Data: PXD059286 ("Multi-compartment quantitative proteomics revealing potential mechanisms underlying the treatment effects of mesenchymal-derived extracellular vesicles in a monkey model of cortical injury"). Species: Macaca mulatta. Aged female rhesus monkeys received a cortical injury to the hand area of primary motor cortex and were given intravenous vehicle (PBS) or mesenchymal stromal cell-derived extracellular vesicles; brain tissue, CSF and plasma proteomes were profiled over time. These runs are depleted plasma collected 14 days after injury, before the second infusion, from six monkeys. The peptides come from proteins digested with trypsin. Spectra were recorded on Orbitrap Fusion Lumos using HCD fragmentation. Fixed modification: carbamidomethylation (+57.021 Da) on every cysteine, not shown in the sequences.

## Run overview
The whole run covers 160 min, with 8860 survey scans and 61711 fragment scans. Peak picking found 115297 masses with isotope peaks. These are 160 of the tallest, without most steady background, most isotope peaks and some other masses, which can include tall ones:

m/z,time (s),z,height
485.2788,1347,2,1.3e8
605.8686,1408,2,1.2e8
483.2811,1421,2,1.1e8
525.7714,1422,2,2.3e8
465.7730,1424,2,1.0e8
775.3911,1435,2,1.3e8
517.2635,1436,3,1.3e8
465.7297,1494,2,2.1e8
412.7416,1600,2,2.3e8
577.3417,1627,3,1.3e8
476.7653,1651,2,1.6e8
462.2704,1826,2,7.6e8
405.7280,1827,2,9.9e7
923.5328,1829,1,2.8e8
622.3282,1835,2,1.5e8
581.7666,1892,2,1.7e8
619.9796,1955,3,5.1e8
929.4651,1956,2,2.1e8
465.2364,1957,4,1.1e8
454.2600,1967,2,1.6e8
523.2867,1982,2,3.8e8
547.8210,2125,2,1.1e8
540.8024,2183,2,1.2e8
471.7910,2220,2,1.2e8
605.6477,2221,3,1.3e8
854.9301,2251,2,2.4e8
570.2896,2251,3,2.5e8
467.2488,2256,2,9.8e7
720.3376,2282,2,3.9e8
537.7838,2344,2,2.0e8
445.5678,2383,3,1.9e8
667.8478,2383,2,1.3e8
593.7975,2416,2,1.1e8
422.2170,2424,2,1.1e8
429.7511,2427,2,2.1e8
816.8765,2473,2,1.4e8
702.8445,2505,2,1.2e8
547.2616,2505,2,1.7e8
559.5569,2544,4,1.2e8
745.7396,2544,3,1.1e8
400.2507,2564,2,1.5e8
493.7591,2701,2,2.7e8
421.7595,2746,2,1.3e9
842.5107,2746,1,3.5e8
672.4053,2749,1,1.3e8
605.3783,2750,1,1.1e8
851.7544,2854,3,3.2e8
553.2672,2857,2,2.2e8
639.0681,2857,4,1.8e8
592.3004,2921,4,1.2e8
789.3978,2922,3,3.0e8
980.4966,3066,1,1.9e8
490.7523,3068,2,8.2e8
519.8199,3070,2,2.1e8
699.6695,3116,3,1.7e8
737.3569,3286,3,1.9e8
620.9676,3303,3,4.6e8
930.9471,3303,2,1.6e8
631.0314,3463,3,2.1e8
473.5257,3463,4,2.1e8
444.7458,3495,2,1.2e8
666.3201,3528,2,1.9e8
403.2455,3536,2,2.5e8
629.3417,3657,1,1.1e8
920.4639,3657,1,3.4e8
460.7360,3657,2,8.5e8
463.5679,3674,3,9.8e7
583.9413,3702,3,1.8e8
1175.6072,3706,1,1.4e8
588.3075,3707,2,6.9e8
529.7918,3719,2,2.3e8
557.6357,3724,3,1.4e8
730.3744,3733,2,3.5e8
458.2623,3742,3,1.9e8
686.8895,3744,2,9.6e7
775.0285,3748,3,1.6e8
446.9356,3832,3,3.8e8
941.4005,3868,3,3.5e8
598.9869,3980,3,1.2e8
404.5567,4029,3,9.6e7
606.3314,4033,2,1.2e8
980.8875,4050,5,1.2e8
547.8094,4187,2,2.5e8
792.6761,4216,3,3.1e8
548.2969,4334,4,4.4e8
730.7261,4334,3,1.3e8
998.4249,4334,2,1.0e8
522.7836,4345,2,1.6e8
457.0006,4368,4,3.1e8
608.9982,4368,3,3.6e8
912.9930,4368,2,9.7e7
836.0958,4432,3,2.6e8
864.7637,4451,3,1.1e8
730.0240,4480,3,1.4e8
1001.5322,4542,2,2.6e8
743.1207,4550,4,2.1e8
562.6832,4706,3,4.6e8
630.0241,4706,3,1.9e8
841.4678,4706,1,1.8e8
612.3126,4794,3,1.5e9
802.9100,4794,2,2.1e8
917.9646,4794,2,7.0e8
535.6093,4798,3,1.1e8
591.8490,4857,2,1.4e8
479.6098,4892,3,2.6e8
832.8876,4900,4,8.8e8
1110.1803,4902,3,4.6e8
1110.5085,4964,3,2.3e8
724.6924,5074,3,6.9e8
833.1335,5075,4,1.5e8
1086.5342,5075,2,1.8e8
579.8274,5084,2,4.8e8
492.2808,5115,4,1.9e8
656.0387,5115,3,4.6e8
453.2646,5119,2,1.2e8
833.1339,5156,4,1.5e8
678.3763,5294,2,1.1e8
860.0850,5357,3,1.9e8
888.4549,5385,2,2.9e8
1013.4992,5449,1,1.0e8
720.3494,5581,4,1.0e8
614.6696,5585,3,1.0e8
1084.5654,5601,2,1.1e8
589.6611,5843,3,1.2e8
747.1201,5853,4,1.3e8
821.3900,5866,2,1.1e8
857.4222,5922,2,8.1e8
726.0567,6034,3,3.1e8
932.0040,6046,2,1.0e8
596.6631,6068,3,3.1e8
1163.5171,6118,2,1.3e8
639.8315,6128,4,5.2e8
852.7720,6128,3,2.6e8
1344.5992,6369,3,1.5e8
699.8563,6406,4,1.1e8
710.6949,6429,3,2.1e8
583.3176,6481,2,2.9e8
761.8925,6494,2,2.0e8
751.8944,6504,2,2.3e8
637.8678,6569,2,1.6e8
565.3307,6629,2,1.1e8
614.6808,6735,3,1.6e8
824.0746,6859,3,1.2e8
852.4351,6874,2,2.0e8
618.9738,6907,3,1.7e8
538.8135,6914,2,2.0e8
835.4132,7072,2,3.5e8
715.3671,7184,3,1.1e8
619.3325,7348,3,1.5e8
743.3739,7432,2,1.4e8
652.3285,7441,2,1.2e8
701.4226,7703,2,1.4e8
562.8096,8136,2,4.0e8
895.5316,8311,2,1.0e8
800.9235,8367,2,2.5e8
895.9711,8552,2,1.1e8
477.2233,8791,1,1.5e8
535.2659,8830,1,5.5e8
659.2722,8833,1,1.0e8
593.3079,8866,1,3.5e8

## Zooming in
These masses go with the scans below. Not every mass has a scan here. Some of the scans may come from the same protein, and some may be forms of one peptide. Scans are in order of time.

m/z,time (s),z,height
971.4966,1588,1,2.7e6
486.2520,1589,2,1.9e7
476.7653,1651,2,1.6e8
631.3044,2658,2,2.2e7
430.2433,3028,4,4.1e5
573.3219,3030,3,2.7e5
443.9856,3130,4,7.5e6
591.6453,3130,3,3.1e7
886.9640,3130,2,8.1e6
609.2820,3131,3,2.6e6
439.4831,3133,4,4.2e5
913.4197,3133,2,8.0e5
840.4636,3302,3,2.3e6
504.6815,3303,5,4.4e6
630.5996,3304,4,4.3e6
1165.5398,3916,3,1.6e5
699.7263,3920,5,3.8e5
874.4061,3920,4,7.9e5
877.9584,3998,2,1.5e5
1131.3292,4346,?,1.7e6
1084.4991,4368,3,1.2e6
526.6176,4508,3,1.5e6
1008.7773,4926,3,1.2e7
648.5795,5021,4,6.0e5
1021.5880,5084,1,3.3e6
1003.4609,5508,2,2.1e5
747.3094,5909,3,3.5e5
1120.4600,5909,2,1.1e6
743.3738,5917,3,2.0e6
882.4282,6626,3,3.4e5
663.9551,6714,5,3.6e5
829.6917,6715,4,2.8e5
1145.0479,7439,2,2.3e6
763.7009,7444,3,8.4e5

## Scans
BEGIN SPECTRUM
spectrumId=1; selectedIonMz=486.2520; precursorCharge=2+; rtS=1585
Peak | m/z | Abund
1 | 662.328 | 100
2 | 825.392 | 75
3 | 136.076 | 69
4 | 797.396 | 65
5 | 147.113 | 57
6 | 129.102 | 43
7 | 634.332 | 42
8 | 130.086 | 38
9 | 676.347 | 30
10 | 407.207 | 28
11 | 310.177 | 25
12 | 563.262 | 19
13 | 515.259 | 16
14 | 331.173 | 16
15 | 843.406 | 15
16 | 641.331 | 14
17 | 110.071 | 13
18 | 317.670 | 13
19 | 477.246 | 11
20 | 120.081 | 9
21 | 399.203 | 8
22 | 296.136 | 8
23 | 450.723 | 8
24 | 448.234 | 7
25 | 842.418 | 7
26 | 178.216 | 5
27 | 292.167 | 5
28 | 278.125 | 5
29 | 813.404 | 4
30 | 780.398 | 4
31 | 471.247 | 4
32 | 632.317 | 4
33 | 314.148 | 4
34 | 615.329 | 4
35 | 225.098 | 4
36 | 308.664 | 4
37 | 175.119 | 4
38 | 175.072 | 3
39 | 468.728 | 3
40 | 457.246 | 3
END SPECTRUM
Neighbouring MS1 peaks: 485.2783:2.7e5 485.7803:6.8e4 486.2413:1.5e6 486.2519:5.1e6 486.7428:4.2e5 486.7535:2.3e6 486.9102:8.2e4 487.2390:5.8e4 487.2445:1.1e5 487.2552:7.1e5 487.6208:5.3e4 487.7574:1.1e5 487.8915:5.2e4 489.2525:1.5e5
Ranking:
- SSRPSFYK (confidence 99%)
Identified fragments:
147.113: y1
310.177: y2
457.246: y3
641.331: y5
175.072: b2
331.173: b3
515.259: b5
662.328: b6
825.392: b7
129.102: y1-H2O
130.086: y1-NH3
292.167: y2-H2O
314.148: b3-NH3
634.332: a6
797.396: a7
477.246: precursor-H2O^2
120.081: Imm-F
136.076: Imm-Y
Probable second peptide in the scan: ASHLDCIR (2+), giving y1 175.119, b3 296.136, y3 448.234, y4 563.262, y5 676.347, y6 813.404

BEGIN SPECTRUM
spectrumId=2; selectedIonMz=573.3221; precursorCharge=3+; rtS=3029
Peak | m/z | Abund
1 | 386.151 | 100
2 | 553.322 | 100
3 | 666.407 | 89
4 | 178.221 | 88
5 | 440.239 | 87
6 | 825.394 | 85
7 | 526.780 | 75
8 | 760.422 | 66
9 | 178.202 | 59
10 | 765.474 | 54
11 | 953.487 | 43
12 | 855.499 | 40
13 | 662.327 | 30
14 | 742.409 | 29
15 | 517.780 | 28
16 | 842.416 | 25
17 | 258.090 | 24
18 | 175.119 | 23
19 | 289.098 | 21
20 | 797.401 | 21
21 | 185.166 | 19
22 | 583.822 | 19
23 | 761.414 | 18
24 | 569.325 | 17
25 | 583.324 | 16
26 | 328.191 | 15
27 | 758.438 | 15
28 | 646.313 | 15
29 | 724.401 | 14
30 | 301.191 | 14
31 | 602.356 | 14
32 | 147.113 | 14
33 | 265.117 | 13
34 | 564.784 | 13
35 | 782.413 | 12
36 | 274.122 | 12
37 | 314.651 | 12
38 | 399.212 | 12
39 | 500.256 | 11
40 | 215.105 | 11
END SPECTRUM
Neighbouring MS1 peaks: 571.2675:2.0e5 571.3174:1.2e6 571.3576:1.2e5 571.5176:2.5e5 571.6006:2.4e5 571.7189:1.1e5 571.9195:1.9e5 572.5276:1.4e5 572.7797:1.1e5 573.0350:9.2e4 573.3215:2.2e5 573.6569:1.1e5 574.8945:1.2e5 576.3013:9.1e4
Ranking:
- SSRPSFYKVILGAHR (confidence 99%)
Identified fragments:
175.119: y1
440.239: y4
553.322: y5
666.407: y6
765.474: y7
602.356: y10^2
662.327: b6
825.394: b7
953.487: b8
526.780: b9^2
583.324: b10^2
517.780: b9-H2O^2
797.401: a7
583.822: b10^2+i

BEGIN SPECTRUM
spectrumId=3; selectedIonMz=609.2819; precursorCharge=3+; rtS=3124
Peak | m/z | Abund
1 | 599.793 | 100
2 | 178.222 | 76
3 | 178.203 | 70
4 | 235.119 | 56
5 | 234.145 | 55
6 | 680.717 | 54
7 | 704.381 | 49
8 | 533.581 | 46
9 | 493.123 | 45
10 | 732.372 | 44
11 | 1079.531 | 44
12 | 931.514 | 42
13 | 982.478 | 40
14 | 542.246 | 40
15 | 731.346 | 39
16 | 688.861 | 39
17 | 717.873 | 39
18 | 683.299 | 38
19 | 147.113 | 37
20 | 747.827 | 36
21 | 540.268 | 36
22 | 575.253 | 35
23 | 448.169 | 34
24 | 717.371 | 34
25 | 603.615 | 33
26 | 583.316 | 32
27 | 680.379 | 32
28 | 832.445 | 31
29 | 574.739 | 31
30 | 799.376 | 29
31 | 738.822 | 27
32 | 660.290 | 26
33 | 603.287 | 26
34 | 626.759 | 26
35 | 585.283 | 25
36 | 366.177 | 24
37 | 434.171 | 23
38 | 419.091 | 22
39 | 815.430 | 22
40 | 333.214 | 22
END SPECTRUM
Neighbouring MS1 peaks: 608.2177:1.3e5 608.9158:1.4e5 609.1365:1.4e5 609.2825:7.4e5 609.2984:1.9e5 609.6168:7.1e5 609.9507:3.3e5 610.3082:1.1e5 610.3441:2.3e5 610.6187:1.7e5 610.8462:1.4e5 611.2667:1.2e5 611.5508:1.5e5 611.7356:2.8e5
Ranking:
- EVHLEPHVQEIEVSK and an iron(III) ion in place of three protons (+52.911 Da), position not fixed by the fragments (confidence 90%)
Identified fragments:
147.113: y1
234.145: y2
333.214: y3
704.381: y6
832.445: y7
931.514: y8
583.316: y10^2
799.376: y13^2
366.177: b3
448.169: b7^2
603.287: precursor-H2O^3
603.615: precursor-NH3^3

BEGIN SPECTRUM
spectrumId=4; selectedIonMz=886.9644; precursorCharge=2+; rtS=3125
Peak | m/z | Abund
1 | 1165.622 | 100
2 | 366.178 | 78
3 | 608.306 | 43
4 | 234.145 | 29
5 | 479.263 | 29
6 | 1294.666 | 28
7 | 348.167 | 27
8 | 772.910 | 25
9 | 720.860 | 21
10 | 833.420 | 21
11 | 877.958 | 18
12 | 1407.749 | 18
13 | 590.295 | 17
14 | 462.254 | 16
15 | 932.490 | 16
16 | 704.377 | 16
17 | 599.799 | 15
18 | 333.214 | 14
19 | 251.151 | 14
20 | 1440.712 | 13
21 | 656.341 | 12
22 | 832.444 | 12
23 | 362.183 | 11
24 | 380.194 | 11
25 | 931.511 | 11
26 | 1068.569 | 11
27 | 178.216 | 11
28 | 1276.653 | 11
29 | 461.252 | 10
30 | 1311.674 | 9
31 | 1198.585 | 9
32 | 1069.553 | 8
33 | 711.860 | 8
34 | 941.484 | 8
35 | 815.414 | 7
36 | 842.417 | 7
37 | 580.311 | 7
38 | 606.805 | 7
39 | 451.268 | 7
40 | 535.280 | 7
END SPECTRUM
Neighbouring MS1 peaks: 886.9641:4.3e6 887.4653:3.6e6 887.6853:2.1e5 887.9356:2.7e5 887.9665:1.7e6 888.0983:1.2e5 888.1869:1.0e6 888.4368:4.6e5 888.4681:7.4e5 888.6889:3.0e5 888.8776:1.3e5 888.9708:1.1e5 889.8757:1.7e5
Compared with scan 3, the neutral mass is about 52.91 Da lighter. Recurring here: that scan's b3, y2, y3, y6, y7 and y8. Moved by the same mass, divided by the ion's charge: that scan's y13^2 to 772.910.
Ranking:
- EVHLEPHVQEIEVSK (confidence 99%)
Identified fragments:
234.145: y2
333.214: y3
462.254: y4
704.377: y6
832.444: y7
931.511: y8
1068.569: y9
1165.622: y10
1294.666: y11
1407.749: y12
772.910: y13^2
366.178: b3
479.263: b4
608.306: b5
842.417: b7
941.484: b8
1069.553: b9
535.280: b9^2
1198.585: b10
599.799: b10^2
1311.674: b11
656.341: b11^2
1440.712: b12
720.860: b12^2
815.414: y7-NH3
1276.653: y11-H2O
348.167: b3-H2O
461.252: b4-H2O
590.295: b5-H2O
711.860: b12-H2O^2
451.268: a4
580.311: a5
877.958: precursor-H2O^2
251.151: HL internal
362.183: HLE-H2O internal
380.194: HLE internal

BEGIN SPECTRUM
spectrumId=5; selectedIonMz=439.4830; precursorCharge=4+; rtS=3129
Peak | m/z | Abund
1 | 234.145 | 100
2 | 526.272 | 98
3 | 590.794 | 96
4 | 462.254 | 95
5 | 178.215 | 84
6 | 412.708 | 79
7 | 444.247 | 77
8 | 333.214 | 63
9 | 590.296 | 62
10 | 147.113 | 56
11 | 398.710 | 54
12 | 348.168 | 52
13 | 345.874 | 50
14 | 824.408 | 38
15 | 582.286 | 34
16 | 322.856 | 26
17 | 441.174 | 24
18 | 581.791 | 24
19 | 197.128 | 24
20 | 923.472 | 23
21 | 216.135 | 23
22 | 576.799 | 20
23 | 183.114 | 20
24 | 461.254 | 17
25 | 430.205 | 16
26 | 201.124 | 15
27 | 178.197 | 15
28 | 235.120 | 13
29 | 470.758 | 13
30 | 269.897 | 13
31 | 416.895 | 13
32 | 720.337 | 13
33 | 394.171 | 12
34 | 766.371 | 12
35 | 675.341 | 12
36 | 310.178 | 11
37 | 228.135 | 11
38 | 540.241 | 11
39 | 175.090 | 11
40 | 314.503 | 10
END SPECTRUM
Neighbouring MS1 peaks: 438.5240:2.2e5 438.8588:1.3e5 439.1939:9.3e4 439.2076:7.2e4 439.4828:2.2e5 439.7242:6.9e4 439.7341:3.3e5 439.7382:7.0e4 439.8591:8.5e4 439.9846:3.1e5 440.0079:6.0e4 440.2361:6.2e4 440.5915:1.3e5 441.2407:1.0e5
Compared with scan 4, this peptide measures about 18.01 Da lighter. The peaks in common include that scan's y2, y3 and y4. Shifted by that mass: scan 4's b3 to 348.168, b4 to 461.254, b5 to 590.296, b7 to 824.408, b8 to 923.472.
Ranking:
- (pyro)-EVHLEPHVQEIEVSK (confidence 75%)
Identified fragments:
147.113: y1
234.145: y2
333.214: y3
462.254: y4
348.168: b3
461.254: b4
590.296: b5
824.408: b7
412.708: b7^2
923.472: b8
526.272: b9^2
590.794: b10^2
216.135: y2-H2O
444.247: y4-H2O
581.791: b10-H2O^2
582.286: b10-NH3^2
183.114: a2
228.135: VQ internal
235.120: PH internal

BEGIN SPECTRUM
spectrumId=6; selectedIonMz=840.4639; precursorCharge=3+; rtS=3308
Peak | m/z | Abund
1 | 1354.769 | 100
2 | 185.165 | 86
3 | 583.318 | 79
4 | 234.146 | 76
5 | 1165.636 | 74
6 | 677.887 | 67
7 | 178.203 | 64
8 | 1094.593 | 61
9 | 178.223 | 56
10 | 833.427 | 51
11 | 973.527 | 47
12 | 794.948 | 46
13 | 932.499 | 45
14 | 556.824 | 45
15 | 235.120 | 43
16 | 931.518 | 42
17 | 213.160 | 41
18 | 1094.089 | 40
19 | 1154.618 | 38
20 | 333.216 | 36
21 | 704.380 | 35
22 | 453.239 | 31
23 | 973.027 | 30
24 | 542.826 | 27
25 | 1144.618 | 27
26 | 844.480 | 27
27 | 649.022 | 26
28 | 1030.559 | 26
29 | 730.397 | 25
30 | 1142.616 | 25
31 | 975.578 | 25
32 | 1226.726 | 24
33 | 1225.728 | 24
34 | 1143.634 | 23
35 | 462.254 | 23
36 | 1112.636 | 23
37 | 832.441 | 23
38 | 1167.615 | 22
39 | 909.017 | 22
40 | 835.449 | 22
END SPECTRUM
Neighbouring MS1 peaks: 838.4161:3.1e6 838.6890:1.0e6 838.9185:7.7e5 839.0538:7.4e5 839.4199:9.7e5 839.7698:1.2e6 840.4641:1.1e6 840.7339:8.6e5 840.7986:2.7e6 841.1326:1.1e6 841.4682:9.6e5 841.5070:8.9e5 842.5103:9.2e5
Compared with scan 4, this peptide measures about 746.46 Da heavier. The peaks in common include scan 4's y2, y3, y4, y6, y7, y8 and y10. Shifted by that mass, divided by the ion's charge: that scan's b3 to 1112.636 (b10 here), b4 to 1225.728 (b11 here), b5 to 1354.769 (b12 here), b10^2 to 973.027 (b17^2 here), b12^2 to 1094.089 (b19^2 here).
Ranking:
- VILGAHREVHLEPHVQEIEVSK (confidence 99%)
Identified fragments:
234.146: y2
333.216: y3
462.254: y4
704.380: y6
832.441: y7
931.518: y8
1165.636: y10
583.318: y10^2
213.160: b2
975.578: b9
1112.636: b10
556.824: b10^2
1225.728: b11
1354.769: b12
677.887: b12^2
794.948: b14^2
844.480: b15^2
973.027: b17^2
1094.089: b19^2
1143.634: b20^2
185.165: a2
235.120: PH internal
973.527: b17^2+i
1094.593: b19^2+i
1226.726: b11+i

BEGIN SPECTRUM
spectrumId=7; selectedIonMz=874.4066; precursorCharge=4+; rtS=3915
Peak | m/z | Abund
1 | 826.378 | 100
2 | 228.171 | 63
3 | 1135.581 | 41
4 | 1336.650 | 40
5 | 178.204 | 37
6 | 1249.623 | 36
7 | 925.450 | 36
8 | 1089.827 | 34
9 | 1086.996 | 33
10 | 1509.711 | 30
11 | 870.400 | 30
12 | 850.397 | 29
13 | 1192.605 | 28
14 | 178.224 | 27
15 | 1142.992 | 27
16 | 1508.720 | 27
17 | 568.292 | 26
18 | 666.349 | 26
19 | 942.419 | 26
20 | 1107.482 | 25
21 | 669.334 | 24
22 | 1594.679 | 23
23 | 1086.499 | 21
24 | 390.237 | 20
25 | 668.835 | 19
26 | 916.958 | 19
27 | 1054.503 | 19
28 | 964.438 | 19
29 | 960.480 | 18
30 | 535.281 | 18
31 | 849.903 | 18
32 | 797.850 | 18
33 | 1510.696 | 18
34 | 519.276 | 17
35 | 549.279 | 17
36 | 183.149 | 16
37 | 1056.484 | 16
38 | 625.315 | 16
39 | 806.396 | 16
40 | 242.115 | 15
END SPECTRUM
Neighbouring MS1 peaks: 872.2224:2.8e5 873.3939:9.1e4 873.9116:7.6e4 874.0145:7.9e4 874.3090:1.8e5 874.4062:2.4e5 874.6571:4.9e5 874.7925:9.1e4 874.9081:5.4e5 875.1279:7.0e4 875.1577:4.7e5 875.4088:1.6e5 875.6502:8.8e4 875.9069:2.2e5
Ranking:
- VKTTELCAGHLAGGTDSCQGDSGGPLVCFEKDK (confidence 99%)
Identified fragments:
390.237: y3
519.276: y4
666.349: y5
826.378: y6
925.450: y7
1135.581: y9
568.292: y9^2
1192.605: y10
1249.623: y11
625.315: y11^2
1336.650: y12
668.835: y12^2
1508.720: y14
942.419: y17^2
1107.482: y21^2
1142.992: y22^2
1089.827: y31^3
228.171: b2
960.480: b9
549.279: b10^2
806.396: b16^2
849.903: b17^2
669.334: y12^2+i
1509.711: y14+i

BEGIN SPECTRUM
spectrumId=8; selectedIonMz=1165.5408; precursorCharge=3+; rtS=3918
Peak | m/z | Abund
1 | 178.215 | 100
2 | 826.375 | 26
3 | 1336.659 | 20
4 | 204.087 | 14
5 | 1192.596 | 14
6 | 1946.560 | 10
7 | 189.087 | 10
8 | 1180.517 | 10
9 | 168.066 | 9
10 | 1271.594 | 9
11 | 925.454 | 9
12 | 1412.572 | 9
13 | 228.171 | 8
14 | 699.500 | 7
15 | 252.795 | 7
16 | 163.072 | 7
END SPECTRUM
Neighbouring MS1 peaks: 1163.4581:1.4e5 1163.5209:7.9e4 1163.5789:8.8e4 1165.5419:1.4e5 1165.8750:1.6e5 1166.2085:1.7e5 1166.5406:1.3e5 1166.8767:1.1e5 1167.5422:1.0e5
Same neutral mass as scan 7, at another charge and at about the same time. Recurring here: scan 7's b2, y6, y7, y10 and y12.
Ranking:
- VKTTELCAGHLAGGTDSCQGDSGGPLVCFEKDK (confidence 60%)
Identified fragments:
826.375: y6
925.454: y7
1192.596: y10
1336.659: y12
228.171: b2
1180.517: b24^2

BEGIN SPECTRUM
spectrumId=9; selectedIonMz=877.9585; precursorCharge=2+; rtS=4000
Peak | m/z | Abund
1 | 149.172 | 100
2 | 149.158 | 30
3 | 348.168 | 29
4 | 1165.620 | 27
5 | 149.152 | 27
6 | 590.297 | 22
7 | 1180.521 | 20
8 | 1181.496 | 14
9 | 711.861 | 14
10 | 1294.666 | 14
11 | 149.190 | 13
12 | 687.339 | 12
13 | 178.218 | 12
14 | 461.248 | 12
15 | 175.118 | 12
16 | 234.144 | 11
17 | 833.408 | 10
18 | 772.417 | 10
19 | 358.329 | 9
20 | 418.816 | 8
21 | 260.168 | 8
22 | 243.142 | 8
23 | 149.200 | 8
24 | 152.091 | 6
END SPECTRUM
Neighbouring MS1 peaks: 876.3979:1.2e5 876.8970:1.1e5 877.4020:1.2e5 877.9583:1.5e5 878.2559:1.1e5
Ranking:
- (pyro)-EVHLEPHVQEIEVSK (confidence 40%)
Identified fragments:
234.144: y2
1165.620: y10
1294.666: y11
348.168: b3
461.248: b4
590.297: b5
687.339: b6
711.861: b12^2

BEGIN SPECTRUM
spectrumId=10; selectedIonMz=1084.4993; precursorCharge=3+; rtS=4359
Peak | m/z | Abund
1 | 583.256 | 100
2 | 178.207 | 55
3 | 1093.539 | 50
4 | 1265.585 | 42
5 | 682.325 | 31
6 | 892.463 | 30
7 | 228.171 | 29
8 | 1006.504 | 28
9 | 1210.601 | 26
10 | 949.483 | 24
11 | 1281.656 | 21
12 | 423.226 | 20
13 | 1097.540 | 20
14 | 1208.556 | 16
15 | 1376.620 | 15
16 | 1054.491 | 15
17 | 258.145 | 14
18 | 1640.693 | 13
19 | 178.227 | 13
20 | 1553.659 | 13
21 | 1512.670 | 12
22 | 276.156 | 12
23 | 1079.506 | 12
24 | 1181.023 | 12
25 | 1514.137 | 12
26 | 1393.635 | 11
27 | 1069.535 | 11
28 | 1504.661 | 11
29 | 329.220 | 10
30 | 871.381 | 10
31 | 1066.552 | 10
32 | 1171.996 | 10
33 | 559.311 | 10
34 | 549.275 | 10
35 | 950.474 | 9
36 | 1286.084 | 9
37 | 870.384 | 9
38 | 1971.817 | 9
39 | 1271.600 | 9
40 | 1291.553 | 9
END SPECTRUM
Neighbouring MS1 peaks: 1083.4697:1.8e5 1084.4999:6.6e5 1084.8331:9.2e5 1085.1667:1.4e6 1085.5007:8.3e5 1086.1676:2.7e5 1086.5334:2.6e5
Relative to scan 7, this peptide measures about 243.12 Da lighter. Recurring here: that scan's b2 and b10^2. Moved by the same mass: scan 7's y4 to 276.156 (y2 here), y5 to 423.226 (y3 here), y6 to 583.256 (y4 here), y7 to 682.325 (y5 here), y9 to 892.463 (y7 here).
Ranking:
- VKTTELCAGHLAGGTDSCQGDSGGPLVCFEK (confidence 99%)
Identified fragments:
276.156: y2
423.226: y3
583.256: y4
682.325: y5
892.463: y7
949.483: y8
1006.504: y9
1093.539: y10
1208.556: y11
1265.585: y12
1393.635: y13
1553.659: y14
1640.693: y15
1512.670: y29^2
228.171: b2
329.220: b3
559.311: b5
1097.540: b10
549.275: b10^2
1281.656: b12
258.145: y2-H2O
1376.620: y13-NH3
1171.996: b24-NH3^2

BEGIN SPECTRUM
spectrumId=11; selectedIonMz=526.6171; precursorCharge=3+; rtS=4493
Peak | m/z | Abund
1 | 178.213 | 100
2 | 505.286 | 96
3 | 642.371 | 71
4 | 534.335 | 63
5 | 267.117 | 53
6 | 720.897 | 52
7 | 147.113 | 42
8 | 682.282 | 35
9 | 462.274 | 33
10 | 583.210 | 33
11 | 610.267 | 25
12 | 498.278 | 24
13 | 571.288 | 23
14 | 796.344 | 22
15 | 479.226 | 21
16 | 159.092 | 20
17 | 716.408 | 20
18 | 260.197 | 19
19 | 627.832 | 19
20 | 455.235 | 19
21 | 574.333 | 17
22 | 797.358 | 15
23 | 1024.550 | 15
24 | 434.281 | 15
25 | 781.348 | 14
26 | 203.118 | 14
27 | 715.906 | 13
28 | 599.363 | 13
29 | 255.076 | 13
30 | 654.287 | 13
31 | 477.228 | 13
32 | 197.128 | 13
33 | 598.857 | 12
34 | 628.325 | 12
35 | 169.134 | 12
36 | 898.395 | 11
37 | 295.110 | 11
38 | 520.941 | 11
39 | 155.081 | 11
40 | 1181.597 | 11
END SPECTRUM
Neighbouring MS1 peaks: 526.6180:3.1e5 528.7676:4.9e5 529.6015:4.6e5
Ranking:
- M(ox)FSEPARADIALLK (confidence 90%)
Identified fragments:
147.113: y1
260.197: y2
534.335: y10^2
598.857: y11^2
642.371: y12^2
715.906: y13^2
295.110: b2
267.117: a2
505.286: precursor-CH4SO^3
520.941: precursor-NH3^3
599.363: y11^2+i
716.408: y13^2+i

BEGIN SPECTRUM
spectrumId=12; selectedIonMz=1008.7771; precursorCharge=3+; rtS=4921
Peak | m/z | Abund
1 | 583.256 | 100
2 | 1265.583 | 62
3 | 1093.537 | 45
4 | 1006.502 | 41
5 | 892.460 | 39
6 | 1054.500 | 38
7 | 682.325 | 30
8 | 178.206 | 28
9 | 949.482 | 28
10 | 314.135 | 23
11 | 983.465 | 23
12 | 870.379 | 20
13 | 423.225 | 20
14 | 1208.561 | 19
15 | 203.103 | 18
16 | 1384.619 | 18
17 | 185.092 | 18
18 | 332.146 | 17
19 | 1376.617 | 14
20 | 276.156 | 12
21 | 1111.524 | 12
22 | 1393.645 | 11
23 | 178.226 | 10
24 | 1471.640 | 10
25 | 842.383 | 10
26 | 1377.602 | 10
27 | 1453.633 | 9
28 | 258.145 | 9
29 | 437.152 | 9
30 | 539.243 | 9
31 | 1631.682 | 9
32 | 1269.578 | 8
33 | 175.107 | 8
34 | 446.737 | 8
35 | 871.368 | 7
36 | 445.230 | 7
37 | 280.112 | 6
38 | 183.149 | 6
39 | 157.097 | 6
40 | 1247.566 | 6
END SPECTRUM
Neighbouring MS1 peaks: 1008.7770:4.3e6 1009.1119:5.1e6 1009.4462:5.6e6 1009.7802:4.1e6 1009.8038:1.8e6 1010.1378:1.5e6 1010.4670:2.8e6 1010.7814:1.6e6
Compared with scan 10, the neutral mass is about 227.17 Da lighter. Recurring here: that scan's y5, y7, y8, y9, y10, y11, y12 and y13. Shifted by that mass: that scan's b5 to 332.146 (b3 here), b10 to 870.379 (b8 here), b12 to 1054.500 (b10 here).
Ranking:
- TTELCAGHLAGGTDSCQGDSGGPLVCFEK (confidence 99%)
Identified fragments:
276.156: y2
423.225: y3
583.256: y4
682.325: y5
892.460: y7
446.737: y7^2
949.482: y8
1006.502: y9
1093.537: y10
1208.561: y11
1265.583: y12
1393.645: y13
203.103: b2
332.146: b3
445.230: b4
870.379: b8
983.465: b9
1054.500: b10
1111.524: b11
1384.619: b14
1471.640: b15
1631.682: b16
258.145: y2-H2O
1247.566: y12-H2O
1376.617: y13-NH3
185.092: b2-H2O
314.135: b3-H2O
1453.633: b15-H2O
871.368: b17-H2O^2
175.107: a2
842.383: a8
437.152: CFE internal

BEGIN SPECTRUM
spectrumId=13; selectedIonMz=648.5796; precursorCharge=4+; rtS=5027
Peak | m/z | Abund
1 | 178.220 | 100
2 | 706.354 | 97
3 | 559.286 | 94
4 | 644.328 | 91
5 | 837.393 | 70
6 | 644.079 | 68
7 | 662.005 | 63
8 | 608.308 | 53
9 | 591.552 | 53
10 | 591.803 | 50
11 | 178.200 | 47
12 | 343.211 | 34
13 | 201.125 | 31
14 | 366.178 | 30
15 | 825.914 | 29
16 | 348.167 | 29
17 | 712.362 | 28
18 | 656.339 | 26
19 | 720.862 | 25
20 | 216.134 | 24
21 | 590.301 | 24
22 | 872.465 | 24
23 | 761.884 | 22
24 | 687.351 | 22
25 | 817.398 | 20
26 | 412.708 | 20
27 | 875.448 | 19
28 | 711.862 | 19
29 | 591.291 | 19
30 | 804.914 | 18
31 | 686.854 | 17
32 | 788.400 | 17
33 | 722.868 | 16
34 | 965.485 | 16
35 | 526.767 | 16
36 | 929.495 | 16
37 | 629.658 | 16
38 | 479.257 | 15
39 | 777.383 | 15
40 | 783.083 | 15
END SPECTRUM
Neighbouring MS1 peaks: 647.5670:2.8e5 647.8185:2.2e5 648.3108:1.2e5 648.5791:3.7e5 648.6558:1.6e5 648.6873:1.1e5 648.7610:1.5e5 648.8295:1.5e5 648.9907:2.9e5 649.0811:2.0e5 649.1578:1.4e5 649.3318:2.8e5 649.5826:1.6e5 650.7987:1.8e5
Compared with scan 4, this peptide measures about 818.38 Da heavier. Recurring here: that scan's b3, b5, b11^2 and b12^2.
Ranking:
- EVHLEPHVQEIEVSKMFSEPAR (confidence 99%)
Identified fragments:
343.211: y3
559.286: y5
706.354: y6
837.393: y7
965.485: y8
526.767: y9^2
761.884: y13^2
825.914: y14^2
875.448: y15^2
629.658: y16^3
662.005: y17^3
788.400: y20^3
591.552: y20^4
366.178: b3
608.308: b5
656.339: b11^2
720.862: b12^2
817.398: y14-NH3^2
348.167: b3-H2O
590.301: b5-H2O
687.351: b6-H2O
412.708: b7-H2O^2
711.862: b12-H2O^2
804.914: b14-H2O^2
201.125: a2
644.079: precursor-H2O^4
644.328: precursor-NH3^4
216.134: SK internal
591.291: PHVQE internal
591.803: y20^4+i
712.362: b12-H2O^2+i

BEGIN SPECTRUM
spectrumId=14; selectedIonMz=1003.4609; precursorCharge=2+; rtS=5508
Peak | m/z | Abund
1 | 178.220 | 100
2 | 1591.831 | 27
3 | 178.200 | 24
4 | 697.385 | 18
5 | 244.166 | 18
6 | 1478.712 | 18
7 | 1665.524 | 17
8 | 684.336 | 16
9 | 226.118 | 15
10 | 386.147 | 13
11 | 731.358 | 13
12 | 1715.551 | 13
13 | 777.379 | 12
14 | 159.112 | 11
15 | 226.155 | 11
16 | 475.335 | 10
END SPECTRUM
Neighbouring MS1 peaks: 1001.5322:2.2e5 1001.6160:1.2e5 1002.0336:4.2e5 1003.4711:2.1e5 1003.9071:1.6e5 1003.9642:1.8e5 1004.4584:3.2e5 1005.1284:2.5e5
Ranking:
- PQCAASSFDCGKPQVEPK (confidence 90%)
Identified fragments:
244.166: y2
697.385: y6
226.118: b2
386.147: b3
226.155: y2-H2O

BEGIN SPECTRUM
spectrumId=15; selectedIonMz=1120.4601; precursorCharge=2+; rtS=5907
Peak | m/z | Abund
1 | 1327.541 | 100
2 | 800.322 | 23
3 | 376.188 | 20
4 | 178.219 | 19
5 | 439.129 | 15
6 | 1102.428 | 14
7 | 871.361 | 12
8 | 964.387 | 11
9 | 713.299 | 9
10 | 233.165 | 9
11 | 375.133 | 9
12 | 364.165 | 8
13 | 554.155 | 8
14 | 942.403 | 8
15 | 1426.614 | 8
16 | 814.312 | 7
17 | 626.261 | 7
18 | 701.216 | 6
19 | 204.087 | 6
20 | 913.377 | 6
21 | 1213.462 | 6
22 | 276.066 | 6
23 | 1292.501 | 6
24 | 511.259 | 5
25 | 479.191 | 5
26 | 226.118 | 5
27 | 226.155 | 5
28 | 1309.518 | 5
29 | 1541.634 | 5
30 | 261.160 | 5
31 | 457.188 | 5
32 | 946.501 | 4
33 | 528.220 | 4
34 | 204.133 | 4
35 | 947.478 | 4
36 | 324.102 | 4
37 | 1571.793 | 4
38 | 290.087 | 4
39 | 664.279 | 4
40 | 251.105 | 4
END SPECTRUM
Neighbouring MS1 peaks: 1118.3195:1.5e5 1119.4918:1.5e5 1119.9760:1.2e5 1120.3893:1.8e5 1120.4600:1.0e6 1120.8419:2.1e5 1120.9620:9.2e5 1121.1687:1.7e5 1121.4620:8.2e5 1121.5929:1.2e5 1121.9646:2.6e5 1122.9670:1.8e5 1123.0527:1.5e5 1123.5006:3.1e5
Ranking:
- LFDYCDVPQCAASSFDCGK (confidence 99%)
Identified fragments:
204.133: y2
364.165: y3
479.191: y4
626.261: y5
713.299: y6
800.322: y7
871.361: y8
942.403: y9
1102.428: y10
1327.541: y12
664.279: y12^2
1426.614: y13
1541.634: y14
261.160: b2
376.188: b3
814.312: b6
913.377: b7
1213.462: y11-NH3
1309.518: y12-H2O
233.165: a2
226.118: PQ internal
276.066: CD internal
324.102: YC internal
375.133: CDV internal
439.129: DYC internal
457.188: PQCA internal
528.220: PQCAA internal
554.155: DYCD internal

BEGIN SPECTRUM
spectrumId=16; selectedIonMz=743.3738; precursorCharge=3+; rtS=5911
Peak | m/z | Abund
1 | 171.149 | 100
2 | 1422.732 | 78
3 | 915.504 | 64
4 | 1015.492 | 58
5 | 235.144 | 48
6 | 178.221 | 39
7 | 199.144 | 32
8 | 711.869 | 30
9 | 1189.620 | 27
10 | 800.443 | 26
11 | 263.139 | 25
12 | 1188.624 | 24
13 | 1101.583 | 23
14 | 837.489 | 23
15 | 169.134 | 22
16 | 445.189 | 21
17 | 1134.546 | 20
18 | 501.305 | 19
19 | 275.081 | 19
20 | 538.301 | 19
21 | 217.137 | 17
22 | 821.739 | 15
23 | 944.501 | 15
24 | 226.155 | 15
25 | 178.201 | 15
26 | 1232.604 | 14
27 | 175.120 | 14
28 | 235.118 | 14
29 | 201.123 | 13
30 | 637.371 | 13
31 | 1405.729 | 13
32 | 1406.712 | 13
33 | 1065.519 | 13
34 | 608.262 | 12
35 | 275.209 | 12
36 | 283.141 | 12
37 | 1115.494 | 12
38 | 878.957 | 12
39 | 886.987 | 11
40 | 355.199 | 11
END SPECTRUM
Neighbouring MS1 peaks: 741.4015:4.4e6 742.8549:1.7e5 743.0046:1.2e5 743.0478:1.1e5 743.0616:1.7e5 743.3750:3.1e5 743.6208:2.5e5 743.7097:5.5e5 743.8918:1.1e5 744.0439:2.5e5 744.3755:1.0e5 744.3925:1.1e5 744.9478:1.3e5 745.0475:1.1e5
Ranking:
- VVGGCVAYPHSWPW(ox)QISLR (confidence 35%)
Identified fragments:
175.120: y1
915.504: y7
1101.583: y8
1188.624: y9
1422.732: y11
711.869: y11^2
1015.492: y17^2
199.144: b2
800.443: y6-H2O
171.149: a2
201.123: IS internal
235.118: PH internal
275.081: GGC internal
1189.620: y9+i

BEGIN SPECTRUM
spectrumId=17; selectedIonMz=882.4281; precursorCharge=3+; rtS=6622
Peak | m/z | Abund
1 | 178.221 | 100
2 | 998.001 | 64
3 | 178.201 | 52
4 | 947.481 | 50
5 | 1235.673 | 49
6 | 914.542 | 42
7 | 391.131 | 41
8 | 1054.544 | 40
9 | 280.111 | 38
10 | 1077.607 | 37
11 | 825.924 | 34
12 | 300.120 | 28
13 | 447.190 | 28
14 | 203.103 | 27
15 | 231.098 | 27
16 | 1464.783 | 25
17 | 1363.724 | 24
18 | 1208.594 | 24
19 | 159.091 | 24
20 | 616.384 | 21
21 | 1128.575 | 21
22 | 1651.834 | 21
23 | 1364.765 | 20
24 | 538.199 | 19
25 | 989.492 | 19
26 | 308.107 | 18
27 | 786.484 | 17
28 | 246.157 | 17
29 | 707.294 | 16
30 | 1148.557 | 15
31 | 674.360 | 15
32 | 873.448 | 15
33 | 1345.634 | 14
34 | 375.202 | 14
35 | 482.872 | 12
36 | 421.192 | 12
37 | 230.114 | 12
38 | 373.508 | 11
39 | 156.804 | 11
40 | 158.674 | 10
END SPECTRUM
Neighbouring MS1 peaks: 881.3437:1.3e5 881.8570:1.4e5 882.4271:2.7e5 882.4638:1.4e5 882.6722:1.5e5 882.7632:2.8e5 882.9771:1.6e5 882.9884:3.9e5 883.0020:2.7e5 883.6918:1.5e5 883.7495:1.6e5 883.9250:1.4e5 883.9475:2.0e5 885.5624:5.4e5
Ranking:
- TECFITGWGETQGTYGAGLLKEAR (confidence 99%)
Identified fragments:
246.157: y2
375.202: y3
616.384: y5
786.484: y7
914.542: y9
1077.607: y10
1235.673: y12
1363.724: y13
1464.783: y14
825.924: y16^2
947.481: y18^2
998.001: y19^2
1054.544: y20^2
231.098: b2
391.131: b3
538.199: b4
989.492: y19-NH3^2
203.103: a2
230.114: TQ internal
280.111: CF-CO internal
308.107: CF internal
421.192: CFI internal
159.091: Imm-W

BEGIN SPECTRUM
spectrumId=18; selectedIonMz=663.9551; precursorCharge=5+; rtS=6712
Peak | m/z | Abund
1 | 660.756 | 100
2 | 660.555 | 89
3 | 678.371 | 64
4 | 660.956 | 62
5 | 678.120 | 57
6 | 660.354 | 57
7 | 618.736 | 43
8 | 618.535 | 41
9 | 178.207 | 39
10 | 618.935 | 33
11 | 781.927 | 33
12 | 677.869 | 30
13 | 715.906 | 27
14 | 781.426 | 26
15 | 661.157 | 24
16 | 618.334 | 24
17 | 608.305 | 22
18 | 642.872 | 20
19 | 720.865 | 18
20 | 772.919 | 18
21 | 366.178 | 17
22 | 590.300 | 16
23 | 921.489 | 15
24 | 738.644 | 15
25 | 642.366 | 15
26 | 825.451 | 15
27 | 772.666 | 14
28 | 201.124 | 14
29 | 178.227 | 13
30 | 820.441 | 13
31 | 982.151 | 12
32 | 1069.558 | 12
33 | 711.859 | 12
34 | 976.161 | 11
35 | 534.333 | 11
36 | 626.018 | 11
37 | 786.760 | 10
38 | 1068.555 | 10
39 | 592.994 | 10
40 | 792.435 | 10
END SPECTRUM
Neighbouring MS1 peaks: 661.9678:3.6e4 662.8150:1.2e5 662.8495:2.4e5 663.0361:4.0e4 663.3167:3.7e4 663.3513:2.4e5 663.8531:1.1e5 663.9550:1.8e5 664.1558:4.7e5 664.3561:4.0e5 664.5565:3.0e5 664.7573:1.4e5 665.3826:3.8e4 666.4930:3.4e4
Against scan 13, the neutral mass is about 724.45 Da heavier. Recurring here: scan 13's b3, b5 and b12^2.
Ranking:
- EVHLEPHVQEIEVSKMFSEPARADIALLK (confidence 90%)
Identified fragments:
534.333: y10^2
642.366: y12^2
715.906: y13^2
781.426: y14^2
592.994: y16^3
626.018: y17^3
792.435: y21^3
825.451: y22^3
618.334: y27^5
366.178: b3
608.305: b5
720.865: b12^2
772.919: y14-NH3^2
590.300: b5-H2O
711.859: b12-H2O^2
201.124: a2
660.354: precursor-H2O^5
660.555: precursor-NH3^5
618.535: y27^5+i
618.736: y27^5+2i
618.935: y27^5+3i
642.872: y12^2+i
660.756: precursor-NH3^5+i
660.956: precursor-NH3^5+2i
661.157: precursor-NH3^5+3i
781.927: y14^2+i

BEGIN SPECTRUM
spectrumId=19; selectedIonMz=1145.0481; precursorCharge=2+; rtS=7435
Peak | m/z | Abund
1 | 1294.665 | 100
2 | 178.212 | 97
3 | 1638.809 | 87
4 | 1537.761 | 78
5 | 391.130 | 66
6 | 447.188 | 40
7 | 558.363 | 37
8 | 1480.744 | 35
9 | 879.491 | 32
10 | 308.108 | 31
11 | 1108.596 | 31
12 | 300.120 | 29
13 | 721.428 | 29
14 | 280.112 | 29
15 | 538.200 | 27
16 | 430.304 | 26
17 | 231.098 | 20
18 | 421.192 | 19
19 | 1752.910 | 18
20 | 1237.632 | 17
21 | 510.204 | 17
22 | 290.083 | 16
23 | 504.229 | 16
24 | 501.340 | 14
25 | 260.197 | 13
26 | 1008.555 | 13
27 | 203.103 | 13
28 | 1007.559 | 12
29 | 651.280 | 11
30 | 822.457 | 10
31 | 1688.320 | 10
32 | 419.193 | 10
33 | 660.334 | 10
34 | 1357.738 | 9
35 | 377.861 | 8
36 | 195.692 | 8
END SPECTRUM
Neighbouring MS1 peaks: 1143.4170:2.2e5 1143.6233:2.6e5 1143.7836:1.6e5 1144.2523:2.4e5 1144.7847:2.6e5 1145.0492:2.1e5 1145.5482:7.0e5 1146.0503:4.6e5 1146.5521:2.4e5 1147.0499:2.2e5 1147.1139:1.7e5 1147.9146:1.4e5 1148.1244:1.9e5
Compared with scan 17, this peptide measures about 356.18 Da lighter. Shared peaks include scan 17's b2, b3 and b4. Shifted by that mass: that scan's y5 to 260.197 (y2 here), y7 to 430.304 (y4 here), y9 to 558.363 (y6 here), y10 to 721.428 (y7 here), y12 to 879.491 (y9 here).
Ranking:
- TECFITGWGETQGTYGAGLLK (confidence 99%)
Identified fragments:
260.197: y2
430.304: y4
501.340: y5
558.363: y6
721.428: y7
822.457: y8
879.491: y9
1007.559: y10
1108.596: y11
1237.632: y12
1294.665: y13
1480.744: y14
1537.761: y15
1638.809: y16
231.098: b2
391.130: b3
538.200: b4
651.280: b5
203.103: a2
510.204: a4
280.112: CF-CO internal
290.083: EC internal
308.108: CF internal
421.192: CFI internal
1008.555: y10+i

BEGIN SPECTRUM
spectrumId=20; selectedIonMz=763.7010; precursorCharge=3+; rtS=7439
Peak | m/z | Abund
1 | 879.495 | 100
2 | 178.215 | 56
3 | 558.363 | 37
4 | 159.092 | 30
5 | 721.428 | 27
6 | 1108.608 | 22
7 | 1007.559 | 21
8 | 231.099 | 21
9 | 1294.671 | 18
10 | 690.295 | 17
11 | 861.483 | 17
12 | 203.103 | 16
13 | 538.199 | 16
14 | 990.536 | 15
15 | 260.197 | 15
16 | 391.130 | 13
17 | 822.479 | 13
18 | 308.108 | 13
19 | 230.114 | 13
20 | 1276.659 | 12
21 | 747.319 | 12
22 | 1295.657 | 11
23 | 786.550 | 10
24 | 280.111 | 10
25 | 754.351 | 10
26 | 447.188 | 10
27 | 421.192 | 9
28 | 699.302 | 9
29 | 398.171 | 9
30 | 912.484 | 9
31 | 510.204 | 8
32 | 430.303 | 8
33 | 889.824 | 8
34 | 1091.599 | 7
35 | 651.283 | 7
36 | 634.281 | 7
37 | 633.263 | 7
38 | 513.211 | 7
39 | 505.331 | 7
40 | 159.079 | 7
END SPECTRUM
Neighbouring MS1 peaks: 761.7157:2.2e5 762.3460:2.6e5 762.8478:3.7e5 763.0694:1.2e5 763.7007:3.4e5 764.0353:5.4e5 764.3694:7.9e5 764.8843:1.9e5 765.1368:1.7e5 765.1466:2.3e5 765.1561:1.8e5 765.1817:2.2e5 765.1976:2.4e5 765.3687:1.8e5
Same neutral mass as scan 19, in a different charge state and at about the same time. Recurring here: that scan's y2, y4, y6, y7, y9, y10, y11 and y13.
Ranking:
- TECFITGWGETQGTYGAGLLK (confidence 99%)
Identified fragments:
260.197: y2
430.303: y4
558.363: y6
721.428: y7
822.479: y8
879.495: y9
1007.559: y10
1108.608: y11
1294.671: y13
231.099: b2
391.130: b3
538.199: b4
651.283: b5
861.483: y9-H2O
990.536: y10-NH3
1276.659: y13-H2O
203.103: a2
510.204: a4
159.079: TG internal
230.114: TQ internal
280.111: CF-CO internal
308.108: CF internal
421.192: CFI internal
159.092: Imm-W

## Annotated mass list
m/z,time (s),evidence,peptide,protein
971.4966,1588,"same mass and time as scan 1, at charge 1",SSRPSFYK,PLG
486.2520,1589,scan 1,SSRPSFYK,PLG
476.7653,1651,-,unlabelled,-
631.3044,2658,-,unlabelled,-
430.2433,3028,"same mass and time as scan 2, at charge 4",SSRPSFYKVILGAHR,PLG
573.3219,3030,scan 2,SSRPSFYKVILGAHR,PLG
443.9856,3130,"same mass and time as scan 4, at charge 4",EVHLEPHVQEIEVSK,PLG
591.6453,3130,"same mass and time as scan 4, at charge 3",EVHLEPHVQEIEVSK,PLG
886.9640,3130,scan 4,EVHLEPHVQEIEVSK,PLG
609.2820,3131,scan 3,EVHLEPHVQEIEVSK + an iron(III) ion in place of three protons (+52.911 Da) (site open),PLG
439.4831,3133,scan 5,(pyro)-EVHLEPHVQEIEVSK (uncertain),"PLG, if the peptide is right"
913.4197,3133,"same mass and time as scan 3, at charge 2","EVHLEPHVQEIEVSK, carrying an iron(III) ion in place of three protons (+52.911 Da) at an undetermined site",PLG
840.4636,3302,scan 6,VILGAHREVHLEPHVQEIEVSK,PLG
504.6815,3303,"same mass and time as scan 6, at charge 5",VILGAHREVHLEPHVQEIEVSK,PLG
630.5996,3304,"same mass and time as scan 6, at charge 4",VILGAHREVHLEPHVQEIEVSK,PLG
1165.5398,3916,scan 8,VKTTELCAGHLAGGTDSCQGDSGGPLVCFEKDK (uncertain),"PLG, if the peptide is right"
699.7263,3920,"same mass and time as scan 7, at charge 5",VKTTELCAGHLAGGTDSCQGDSGGPLVCFEKDK,PLG
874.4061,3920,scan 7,VKTTELCAGHLAGGTDSCQGDSGGPLVCFEKDK,PLG
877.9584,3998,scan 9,(pyro)-EVHLEPHVQEIEVSK (only a guess),"PLG, if the peptide is right"
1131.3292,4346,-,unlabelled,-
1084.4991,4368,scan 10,VKTTELCAGHLAGGTDSCQGDSGGPLVCFEK,PLG
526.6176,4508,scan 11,M(ox)FSEPARADIALLK,PLG
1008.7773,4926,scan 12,TTELCAGHLAGGTDSCQGDSGGPLVCFEK,PLG
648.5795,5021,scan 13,EVHLEPHVQEIEVSKMFSEPAR,PLG
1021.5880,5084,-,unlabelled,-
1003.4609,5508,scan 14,PQCAASSFDCGKPQVEPK,PLG
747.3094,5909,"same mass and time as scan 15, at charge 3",LFDYCDVPQCAASSFDCGK,PLG
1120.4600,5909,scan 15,LFDYCDVPQCAASSFDCGK,PLG
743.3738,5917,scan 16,VVGGCVAYPHSWPW(ox)QISLR (only a guess),"PLG, if the peptide is right"
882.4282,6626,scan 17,TECFITGWGETQGTYGAGLLKEAR,PLG
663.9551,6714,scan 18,EVHLEPHVQEIEVSKMFSEPARADIALLK,PLG
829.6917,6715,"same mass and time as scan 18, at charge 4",EVHLEPHVQEIEVSKMFSEPARADIALLK,PLG
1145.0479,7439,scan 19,TECFITGWGETQGTYGAGLLK,PLG
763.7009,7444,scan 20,TECFITGWGETQGTYGAGLLK,PLG

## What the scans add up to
- Scans 1, 2, 3, 4, 6, 7, 10, 11, 12, 13, 14, 15, 17, 18, 19 and 20: 14 peptides of Plasminogen (PLG, P12545). These scans cover residues 551-575, 627-670, 697-720 and 739-771 of its 810 residues. Scans 5, 8, 9 and 16 may belong here too.